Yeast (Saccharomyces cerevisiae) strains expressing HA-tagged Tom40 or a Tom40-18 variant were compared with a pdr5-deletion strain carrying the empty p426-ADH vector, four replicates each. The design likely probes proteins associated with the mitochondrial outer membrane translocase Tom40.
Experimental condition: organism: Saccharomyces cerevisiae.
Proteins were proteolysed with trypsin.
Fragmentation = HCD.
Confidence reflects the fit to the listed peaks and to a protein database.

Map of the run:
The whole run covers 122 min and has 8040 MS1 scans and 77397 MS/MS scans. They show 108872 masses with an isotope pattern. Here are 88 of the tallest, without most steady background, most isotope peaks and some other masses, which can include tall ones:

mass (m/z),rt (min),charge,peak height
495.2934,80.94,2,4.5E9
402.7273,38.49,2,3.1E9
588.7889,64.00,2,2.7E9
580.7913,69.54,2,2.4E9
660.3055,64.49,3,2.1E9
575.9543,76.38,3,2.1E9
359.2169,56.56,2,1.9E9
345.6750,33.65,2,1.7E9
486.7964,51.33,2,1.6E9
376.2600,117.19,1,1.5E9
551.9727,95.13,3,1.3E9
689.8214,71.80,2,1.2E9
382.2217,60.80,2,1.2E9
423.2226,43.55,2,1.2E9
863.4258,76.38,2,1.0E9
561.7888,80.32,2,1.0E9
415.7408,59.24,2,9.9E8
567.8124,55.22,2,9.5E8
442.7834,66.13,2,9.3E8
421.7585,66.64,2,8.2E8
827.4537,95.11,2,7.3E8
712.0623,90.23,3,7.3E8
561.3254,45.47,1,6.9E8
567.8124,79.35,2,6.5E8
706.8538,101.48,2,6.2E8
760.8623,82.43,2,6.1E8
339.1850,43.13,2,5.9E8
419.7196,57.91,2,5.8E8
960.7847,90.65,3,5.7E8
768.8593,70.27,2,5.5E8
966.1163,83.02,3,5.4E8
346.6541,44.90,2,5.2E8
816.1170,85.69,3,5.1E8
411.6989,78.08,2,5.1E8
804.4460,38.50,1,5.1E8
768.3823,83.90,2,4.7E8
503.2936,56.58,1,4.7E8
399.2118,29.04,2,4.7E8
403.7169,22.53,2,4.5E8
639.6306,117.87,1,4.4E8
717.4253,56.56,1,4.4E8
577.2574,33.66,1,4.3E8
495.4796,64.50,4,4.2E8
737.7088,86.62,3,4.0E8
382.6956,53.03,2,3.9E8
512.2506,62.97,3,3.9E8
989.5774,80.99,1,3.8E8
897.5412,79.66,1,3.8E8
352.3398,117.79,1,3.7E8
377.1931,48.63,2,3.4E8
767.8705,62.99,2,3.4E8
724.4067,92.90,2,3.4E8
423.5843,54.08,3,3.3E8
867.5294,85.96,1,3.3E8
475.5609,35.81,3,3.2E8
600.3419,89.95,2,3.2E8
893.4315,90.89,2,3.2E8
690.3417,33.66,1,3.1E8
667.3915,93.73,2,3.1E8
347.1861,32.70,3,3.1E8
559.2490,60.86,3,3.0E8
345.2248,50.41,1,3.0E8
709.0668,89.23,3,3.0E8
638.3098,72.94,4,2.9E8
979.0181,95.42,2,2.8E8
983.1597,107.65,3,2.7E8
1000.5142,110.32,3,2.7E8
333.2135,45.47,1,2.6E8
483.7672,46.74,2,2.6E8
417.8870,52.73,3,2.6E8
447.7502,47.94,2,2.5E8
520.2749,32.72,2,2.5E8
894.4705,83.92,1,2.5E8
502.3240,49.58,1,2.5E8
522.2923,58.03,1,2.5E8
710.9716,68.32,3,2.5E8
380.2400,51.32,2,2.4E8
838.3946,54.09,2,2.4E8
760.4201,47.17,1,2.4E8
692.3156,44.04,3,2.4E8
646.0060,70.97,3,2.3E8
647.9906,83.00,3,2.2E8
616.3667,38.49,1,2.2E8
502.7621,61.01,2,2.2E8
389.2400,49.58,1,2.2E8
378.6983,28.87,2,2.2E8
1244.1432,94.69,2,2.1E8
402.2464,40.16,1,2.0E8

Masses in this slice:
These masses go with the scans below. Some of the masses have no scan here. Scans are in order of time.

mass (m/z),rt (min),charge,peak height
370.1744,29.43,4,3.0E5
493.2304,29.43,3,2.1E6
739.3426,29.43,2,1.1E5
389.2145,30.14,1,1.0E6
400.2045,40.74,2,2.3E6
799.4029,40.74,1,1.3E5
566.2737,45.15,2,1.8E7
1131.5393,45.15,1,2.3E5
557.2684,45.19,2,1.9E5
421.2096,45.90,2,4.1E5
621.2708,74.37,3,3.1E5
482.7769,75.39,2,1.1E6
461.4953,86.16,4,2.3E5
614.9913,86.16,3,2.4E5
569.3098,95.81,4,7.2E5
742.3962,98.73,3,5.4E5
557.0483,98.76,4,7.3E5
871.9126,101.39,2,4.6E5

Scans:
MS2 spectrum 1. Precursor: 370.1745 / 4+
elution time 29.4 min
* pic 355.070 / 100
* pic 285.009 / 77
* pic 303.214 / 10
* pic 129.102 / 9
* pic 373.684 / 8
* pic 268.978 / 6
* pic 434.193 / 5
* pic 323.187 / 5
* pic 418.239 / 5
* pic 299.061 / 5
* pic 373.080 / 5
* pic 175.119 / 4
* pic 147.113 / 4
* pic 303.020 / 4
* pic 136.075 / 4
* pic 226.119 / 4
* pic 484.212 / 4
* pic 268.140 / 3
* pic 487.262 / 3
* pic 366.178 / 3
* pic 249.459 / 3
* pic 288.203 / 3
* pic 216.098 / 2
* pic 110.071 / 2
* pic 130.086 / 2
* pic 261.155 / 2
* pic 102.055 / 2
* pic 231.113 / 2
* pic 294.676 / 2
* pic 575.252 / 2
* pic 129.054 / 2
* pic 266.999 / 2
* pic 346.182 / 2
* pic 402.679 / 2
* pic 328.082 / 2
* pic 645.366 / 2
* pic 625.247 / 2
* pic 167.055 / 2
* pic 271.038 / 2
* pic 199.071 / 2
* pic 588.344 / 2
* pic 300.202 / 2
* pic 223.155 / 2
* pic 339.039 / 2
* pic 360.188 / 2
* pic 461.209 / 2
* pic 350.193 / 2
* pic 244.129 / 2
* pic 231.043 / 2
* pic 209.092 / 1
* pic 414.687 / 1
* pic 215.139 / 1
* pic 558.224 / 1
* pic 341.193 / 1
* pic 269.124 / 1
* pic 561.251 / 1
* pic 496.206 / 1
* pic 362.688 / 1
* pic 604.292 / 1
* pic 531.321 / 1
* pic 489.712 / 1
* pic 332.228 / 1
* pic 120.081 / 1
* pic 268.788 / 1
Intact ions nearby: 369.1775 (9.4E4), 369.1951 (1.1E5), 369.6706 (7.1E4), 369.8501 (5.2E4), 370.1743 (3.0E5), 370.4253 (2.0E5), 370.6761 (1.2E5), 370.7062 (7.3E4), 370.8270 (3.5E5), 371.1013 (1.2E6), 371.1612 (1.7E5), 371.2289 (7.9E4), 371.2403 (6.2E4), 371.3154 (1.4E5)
Peak assignments:
147.113: y1
261.155: y2
604.292: y5
129.102: y1-H2O
130.086: y1-NH3
244.129: y2-NH3
268.140: b2-H2O
269.124: b2-NH3
484.212: b4-H2O
102.055: a1
Proposed peptides:
#1 ERTDEDKEDVNK, 0.90

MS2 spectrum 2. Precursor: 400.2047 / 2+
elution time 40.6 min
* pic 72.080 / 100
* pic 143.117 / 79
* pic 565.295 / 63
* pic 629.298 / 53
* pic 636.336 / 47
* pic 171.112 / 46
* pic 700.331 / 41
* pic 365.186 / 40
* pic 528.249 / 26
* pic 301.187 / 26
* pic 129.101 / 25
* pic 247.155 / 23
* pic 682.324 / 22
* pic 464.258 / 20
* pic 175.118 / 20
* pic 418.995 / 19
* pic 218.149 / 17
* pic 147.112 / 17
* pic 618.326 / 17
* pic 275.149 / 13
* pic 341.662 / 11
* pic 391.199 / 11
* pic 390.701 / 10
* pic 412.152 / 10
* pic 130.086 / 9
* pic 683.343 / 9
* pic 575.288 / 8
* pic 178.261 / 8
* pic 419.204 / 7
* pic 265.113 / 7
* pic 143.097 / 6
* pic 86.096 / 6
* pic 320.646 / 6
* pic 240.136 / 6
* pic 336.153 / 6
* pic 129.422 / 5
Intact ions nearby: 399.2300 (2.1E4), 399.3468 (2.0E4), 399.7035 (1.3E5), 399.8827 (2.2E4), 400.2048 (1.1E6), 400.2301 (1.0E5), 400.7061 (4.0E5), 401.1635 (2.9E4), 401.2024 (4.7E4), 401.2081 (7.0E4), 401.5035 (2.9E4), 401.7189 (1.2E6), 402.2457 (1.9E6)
Peak assignments:
147.112: y1
218.149: y2
365.186: y3
528.249: y4
629.298: y5
700.331: y6
171.112: b2
129.101: y1-H2O
130.086: y1-NH3
301.187: y3-CH4SO
565.295: y5-CH4SO
636.336: y6-CH4SO
682.324: y6-H2O
341.662: y6-H2O++
143.117: a2
391.199: parent-H2O++
336.153: internal ATY
412.152: internal TYM[Oxidation]
72.080: imm(V)
Proposed peptides:
#1 VATYM[Oxidation]AK, 0.99

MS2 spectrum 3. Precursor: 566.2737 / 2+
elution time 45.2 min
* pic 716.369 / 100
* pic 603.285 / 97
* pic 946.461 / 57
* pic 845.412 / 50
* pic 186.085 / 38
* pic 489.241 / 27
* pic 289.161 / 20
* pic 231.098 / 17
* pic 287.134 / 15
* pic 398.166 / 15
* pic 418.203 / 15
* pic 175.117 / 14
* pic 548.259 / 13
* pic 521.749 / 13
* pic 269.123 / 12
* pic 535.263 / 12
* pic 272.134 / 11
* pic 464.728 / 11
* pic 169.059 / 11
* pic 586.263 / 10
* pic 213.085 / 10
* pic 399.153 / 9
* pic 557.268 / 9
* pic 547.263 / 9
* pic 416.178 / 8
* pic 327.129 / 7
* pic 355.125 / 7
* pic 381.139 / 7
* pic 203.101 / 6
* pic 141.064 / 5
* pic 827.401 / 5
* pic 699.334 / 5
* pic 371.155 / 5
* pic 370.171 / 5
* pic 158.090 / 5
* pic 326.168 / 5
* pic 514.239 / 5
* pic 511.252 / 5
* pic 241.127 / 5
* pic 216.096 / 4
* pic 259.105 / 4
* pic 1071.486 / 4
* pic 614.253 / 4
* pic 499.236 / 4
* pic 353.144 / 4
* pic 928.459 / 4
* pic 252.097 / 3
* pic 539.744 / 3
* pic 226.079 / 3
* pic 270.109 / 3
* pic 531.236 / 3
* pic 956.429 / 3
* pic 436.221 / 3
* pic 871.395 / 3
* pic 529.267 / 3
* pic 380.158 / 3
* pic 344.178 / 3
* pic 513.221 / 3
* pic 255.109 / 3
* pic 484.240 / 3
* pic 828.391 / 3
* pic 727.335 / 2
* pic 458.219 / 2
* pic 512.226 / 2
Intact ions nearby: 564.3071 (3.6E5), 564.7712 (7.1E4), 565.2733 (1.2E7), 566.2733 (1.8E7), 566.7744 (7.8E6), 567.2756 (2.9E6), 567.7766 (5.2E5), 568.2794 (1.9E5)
Peak assignments:
175.117: y1
289.161: y2
418.203: y3
489.241: y4
603.285: y5
716.369: y6
845.412: y7
946.461: y8
186.085: b2
287.134: b3
416.178: b4
529.267: b5
272.134: y2-NH3
586.263: y5-NH3
699.334: y6-NH3
827.401: y7-H2O
828.391: y7-NH3
928.459: y8-H2O
464.728: y8-H2O++
521.749: y9-H2O++
169.059: b2-NH3
269.123: b3-H2O
270.109: b3-NH3
398.166: b4-H2O
399.153: b4-NH3
511.252: b5-H2O
512.226: b5-NH3
158.090: a2
557.268: parent-H2O++
203.101: internal TE-CO
213.085: internal TE-H2O
216.096: internal NT
231.098: internal TE
Proposed peptides:
#1 ANTEINAENR, 0.99

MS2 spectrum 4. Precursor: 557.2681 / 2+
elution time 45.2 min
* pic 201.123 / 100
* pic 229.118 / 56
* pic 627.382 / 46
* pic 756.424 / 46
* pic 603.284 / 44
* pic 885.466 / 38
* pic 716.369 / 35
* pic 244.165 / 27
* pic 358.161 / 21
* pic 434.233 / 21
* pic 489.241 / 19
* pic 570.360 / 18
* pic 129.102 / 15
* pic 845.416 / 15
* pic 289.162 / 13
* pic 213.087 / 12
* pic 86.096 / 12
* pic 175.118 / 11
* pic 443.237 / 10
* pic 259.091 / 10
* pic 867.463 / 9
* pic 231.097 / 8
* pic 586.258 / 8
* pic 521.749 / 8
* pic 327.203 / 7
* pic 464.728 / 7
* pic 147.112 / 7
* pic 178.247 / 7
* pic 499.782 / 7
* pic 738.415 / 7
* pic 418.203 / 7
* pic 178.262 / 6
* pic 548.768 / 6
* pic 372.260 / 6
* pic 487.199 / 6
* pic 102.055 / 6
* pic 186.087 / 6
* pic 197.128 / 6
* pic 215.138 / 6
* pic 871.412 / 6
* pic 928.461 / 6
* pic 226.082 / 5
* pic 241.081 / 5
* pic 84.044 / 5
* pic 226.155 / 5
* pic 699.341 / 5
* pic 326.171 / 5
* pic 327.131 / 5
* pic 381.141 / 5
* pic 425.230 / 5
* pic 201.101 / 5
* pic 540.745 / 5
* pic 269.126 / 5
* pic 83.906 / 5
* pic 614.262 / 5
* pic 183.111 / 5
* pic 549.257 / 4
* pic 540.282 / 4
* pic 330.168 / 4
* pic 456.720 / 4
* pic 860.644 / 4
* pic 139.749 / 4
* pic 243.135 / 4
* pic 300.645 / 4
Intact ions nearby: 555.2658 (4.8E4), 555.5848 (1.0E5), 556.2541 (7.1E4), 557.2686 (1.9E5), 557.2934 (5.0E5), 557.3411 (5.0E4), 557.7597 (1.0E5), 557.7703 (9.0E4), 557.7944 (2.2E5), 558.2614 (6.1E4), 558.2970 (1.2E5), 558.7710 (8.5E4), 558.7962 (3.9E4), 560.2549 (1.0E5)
Compared with scan 3, the neutral mass is about 18.01 Da lighter. The peaks in common include scan 3's b2, y1, y2, y3, y4, y5, y6 and y7. Shifted by that mass: scan 3's b3 to 269.126, y8 to 928.461.
Peak assignments:
175.118: y1
289.162: y2
418.203: y3
489.241: y4
603.284: y5
716.369: y6
845.416: y7
928.461: y8
464.728: y8++
521.749: y9++
186.087: b2
269.126: b3
586.258: y5-NH3
699.341: y6-NH3
381.141: b4-NH3
326.171: internal T[Dehydrated]EI
327.131: internal NT[Dehydrated]E
84.044: imm(E-H2O)
86.096: imm(L/I)
102.055: imm(E)
Proposed peptides:
#1 ANT[Dehydrated]EINAENR, 0.90

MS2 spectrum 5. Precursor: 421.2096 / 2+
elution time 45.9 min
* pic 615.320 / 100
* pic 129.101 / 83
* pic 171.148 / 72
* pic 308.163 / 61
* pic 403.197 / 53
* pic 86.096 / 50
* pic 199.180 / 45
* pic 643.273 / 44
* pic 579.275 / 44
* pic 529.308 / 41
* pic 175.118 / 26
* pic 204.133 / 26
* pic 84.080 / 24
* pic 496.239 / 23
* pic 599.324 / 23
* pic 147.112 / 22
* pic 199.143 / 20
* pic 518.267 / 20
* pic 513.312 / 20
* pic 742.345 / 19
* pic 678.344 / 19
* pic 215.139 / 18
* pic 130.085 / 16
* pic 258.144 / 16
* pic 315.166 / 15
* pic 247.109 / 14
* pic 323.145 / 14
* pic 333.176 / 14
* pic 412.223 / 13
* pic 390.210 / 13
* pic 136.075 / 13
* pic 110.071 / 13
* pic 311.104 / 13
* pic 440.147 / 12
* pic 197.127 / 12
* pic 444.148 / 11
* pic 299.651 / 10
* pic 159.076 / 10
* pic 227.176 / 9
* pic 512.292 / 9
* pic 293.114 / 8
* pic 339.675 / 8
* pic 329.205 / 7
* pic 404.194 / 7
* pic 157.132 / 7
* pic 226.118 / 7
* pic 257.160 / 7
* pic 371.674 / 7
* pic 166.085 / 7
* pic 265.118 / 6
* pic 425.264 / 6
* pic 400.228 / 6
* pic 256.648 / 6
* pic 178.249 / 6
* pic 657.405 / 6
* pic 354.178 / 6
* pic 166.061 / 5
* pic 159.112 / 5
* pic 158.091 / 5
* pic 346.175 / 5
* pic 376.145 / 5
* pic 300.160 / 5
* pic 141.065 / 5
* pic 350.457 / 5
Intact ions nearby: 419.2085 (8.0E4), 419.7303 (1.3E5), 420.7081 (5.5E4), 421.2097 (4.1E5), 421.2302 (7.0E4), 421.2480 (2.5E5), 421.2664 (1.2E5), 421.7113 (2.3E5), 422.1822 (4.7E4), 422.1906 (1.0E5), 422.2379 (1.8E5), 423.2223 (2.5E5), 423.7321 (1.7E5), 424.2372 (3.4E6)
Peak assignments:
147.112: y1
204.133: y2
333.176: y3
496.239: y4
643.273: y5
742.345: y6
371.674: y6++
199.143: b2
346.175: b3
129.101: y1-H2O
130.085: y1-NH3
315.166: y3-H2O
579.275: y5-CH4SO
678.344: y6-CH4SO
339.675: y6-CH4SO++
171.148: a2
440.147: internal M[Oxidation]YE
84.080: imm(K-NH3)
136.075: imm(Y)
Proposed peptides:
#1 VVM[Oxidation]YEGK, 0.99

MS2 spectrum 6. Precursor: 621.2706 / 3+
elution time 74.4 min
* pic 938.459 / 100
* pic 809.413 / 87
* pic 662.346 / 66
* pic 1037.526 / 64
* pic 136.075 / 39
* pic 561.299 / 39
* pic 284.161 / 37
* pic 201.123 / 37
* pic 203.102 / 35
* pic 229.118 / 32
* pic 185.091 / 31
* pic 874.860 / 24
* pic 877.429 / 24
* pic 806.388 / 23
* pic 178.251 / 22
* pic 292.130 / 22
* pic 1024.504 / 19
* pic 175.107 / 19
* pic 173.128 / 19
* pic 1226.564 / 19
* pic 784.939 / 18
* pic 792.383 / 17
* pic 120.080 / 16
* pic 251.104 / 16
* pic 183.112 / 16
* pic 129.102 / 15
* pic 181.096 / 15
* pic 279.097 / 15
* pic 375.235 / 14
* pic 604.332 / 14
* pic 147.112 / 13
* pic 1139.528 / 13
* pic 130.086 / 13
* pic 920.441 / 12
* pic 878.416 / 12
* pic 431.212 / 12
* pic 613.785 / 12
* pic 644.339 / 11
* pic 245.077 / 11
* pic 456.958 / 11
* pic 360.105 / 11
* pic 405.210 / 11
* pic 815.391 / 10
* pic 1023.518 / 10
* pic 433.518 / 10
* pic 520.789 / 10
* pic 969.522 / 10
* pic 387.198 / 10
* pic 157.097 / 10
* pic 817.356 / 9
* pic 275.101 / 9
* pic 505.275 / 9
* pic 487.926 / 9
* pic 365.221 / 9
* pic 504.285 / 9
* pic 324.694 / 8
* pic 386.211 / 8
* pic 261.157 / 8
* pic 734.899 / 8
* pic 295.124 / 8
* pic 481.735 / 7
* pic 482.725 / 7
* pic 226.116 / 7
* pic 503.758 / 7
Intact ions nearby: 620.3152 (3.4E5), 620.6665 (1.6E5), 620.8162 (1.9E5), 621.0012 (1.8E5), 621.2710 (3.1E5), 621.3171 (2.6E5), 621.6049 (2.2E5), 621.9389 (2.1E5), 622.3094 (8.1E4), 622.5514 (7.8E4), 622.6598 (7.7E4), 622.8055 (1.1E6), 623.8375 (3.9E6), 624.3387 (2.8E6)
Peak assignments:
147.112: y1
604.332: y5
806.388: y7
877.429: y8
1024.504: y9
1139.528: y10
1226.564: y11
613.785: y11++
817.356: y14++
874.860: y15++
229.118: b2
129.102: y1-H2O
130.086: y1-NH3
201.123: a2
360.105: internal DDE
120.080: imm(F)
136.075: imm(Y)
Proposed peptides:
#1 LDDEYSDFASDAEKEK, 0.99
Further peaks fit a co-eluting peptide: TTVEFTGESLR [z=2] - b2 203.102, y3 375.235, b4 431.212, y5 561.299, y6 662.346, y7 809.413, y8 938.459, y9 1037.526

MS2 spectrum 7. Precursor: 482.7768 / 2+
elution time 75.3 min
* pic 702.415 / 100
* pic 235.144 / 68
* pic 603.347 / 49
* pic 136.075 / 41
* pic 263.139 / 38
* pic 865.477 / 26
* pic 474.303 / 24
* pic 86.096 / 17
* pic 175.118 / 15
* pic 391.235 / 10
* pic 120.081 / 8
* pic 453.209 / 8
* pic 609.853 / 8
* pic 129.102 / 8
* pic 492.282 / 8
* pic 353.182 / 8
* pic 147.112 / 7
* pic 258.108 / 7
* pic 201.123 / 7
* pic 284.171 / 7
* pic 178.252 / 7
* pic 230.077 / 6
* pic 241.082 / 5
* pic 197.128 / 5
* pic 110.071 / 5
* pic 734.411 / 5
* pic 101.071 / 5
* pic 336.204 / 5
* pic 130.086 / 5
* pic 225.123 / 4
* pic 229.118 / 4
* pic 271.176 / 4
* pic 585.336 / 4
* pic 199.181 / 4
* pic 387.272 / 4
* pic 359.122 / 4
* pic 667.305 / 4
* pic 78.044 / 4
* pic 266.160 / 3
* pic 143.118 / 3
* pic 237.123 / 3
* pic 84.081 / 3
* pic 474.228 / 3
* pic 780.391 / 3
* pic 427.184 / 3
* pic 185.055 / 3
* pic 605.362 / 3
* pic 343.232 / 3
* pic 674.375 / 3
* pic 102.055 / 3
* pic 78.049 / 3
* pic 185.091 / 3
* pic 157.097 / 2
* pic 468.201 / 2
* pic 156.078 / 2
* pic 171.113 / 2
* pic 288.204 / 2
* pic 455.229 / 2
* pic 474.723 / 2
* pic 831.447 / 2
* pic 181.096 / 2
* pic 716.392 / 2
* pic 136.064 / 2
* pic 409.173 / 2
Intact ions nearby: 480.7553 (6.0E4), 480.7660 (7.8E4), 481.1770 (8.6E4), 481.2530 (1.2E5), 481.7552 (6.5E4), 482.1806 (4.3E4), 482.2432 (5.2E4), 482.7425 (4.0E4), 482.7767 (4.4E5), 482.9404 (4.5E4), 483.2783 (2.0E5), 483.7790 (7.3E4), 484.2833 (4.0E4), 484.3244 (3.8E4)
Peak assignments:
175.118: y1
288.204: y2
387.272: y3
474.303: y4
603.347: y5
702.415: y6
865.477: y7
263.139: b2
271.176: y2-NH3
585.336: y5-H2O
235.144: a2
201.123: internal VE-CO
229.118: internal VE
86.096: imm(L/I)
102.055: imm(E)
136.075: imm(Y)
Proposed peptides:
#1 VYVESVLR, 0.99

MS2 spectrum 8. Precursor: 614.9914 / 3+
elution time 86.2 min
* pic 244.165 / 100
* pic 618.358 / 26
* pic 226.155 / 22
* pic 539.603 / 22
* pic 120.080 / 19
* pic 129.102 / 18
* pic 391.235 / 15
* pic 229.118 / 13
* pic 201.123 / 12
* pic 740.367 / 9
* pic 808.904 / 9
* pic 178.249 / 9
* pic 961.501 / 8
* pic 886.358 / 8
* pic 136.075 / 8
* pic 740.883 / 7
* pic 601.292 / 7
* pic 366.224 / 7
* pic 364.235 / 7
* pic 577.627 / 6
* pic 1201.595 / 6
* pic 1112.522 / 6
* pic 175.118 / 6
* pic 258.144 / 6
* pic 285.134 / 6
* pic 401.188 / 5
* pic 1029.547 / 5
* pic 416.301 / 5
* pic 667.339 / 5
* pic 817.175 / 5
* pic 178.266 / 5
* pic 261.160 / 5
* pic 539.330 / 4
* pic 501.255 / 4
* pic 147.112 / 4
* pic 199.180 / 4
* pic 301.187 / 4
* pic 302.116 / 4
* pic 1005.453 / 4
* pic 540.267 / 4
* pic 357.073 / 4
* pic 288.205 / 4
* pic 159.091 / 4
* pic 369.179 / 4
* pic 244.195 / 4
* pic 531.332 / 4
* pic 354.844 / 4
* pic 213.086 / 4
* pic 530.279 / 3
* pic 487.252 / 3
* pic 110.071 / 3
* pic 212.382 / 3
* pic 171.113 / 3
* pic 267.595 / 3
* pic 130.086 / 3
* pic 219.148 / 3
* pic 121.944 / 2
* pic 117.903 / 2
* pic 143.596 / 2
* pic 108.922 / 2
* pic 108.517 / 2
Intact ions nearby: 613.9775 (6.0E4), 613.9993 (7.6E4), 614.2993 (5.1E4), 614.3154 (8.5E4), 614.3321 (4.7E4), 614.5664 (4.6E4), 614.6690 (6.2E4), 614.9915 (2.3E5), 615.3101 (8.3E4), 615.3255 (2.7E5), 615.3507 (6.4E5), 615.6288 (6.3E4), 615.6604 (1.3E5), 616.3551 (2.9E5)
Peak assignments:
175.118: y1
288.205: y2
416.301: y3
531.332: y4
618.358: y5
366.224: y6++
961.501: y8
740.367: y12++
808.904: y13++
539.603: y13+++
364.235: b3
1112.522: b9
601.292: y10-H2O++
199.180: a2
110.071: imm(H)
120.080: imm(F)
Proposed peptides:
#1 ILHFLEEDDISDKIR, 0.99

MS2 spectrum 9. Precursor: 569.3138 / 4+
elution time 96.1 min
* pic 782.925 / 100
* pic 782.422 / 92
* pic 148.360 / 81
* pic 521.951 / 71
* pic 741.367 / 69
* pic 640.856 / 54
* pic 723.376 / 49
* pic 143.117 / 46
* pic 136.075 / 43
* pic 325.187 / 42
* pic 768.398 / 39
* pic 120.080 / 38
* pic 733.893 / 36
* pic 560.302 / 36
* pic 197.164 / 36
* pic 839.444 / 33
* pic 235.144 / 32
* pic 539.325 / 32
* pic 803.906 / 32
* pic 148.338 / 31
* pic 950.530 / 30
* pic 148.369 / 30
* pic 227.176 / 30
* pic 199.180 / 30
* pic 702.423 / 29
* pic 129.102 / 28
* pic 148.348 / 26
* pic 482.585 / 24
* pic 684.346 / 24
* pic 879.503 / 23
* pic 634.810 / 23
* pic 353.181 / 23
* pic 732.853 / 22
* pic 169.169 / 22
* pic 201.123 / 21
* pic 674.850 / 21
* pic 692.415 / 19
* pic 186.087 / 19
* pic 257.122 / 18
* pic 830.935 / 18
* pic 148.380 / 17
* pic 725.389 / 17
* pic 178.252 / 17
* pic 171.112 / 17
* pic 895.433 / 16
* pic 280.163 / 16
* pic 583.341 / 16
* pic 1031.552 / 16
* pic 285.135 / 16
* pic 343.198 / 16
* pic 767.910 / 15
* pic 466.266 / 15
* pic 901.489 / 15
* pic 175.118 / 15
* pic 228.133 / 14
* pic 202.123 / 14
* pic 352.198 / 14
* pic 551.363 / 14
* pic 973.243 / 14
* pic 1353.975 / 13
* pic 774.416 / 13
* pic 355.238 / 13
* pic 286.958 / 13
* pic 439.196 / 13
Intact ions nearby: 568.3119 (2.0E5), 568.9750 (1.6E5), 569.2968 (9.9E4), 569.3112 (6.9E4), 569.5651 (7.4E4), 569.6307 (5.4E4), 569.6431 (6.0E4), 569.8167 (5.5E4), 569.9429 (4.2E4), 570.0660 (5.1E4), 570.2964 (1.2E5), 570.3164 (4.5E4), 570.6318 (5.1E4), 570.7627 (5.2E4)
Peak assignments:
175.118: y1
702.423: y6
583.341: y10++
640.856: y11++
733.893: y12++
782.422: y13++
521.951: y13+++
839.444: y14++
343.198: y6-NH3++
725.389: y12-NH3++
830.935: y14-NH3++
353.181: b4-H2O
466.266: b5-H2O
325.187: internal INP
782.925: y13++ M+1
Proposed peptides:
#1 EGAILINPWDINHVAQSIKR, 0.90

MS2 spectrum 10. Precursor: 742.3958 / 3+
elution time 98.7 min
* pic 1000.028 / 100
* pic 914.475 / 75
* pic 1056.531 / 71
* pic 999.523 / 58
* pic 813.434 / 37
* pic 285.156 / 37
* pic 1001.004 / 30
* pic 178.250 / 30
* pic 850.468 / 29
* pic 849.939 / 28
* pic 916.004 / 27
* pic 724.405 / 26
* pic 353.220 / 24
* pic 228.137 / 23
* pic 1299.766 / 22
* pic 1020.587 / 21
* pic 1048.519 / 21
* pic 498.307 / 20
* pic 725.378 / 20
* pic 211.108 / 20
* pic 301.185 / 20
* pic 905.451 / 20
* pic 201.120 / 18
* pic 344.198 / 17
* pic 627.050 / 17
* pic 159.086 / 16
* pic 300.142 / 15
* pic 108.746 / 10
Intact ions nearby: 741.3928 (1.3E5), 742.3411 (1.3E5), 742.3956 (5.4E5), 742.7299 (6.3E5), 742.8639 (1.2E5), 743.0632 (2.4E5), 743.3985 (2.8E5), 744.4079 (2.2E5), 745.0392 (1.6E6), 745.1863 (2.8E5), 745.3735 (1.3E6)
Peak assignments:
498.307: y4
813.434: y6
849.939: y13++
914.475: y14++
999.523: y16++
1056.531: y17++
228.137: b2
285.156: b3
905.451: y14-H2O++
211.108: b2-NH3
1000.028: y16++ M+1
Proposed peptides:
#1 INGIEVRPYEQIWEHLTK, 0.90

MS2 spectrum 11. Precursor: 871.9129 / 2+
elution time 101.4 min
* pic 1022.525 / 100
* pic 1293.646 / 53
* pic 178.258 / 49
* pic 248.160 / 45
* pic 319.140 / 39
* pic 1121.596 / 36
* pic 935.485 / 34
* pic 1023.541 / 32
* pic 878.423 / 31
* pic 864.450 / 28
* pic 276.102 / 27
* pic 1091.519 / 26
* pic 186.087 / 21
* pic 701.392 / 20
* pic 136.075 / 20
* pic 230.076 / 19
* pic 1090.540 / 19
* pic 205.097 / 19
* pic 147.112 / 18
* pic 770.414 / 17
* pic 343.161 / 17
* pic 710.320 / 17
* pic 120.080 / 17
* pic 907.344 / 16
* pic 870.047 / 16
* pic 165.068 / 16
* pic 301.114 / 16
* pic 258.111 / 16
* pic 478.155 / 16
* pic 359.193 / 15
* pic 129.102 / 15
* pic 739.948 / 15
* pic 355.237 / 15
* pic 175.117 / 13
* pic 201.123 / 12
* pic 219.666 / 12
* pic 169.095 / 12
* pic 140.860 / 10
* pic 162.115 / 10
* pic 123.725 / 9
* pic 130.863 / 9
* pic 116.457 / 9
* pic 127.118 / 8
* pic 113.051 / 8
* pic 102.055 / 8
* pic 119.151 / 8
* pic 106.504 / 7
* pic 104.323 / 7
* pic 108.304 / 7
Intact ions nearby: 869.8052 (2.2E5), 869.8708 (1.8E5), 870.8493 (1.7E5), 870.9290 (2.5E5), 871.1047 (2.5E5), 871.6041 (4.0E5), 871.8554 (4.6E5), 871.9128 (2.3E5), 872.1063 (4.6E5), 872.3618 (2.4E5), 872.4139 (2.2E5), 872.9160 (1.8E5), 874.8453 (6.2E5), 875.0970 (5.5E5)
Peak assignments:
175.117: y1
701.392: y6
864.450: y7
935.485: y8
1022.525: y9
1121.596: y10
1293.646: y12
205.097: b2
319.140: b3
120.080: imm(F)
136.075: imm(Y)
Proposed peptides:
#1 GFNMGDVSAYADLVQR, 0.99

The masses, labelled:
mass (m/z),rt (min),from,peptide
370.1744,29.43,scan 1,ERTDEDKEDVNK
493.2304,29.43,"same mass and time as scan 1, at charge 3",ERTDEDKEDVNK
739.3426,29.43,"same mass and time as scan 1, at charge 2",ERTDEDKEDVNK
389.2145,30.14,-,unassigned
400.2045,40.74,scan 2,VATYM[Oxidation]AK
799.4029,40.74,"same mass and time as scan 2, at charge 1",VATYM[Oxidation]AK
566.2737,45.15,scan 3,ANTEINAENR
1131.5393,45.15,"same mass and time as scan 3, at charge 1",ANTEINAENR
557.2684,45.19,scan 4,ANT[Dehydrated]EINAENR
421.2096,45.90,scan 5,VVM[Oxidation]YEGK
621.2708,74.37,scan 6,LDDEYSDFASDAEKEK
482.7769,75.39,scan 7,VYVESVLR
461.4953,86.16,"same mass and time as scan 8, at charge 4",ILHFLEEDDISDKIR
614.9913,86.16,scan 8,ILHFLEEDDISDKIR
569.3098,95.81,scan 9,EGAILINPWDINHVAQSIKR
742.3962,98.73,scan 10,INGIEVRPYEQIWEHLTK
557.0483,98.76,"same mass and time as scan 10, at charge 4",INGIEVRPYEQIWEHLTK
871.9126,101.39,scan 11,GFNMGDVSAYADLVQR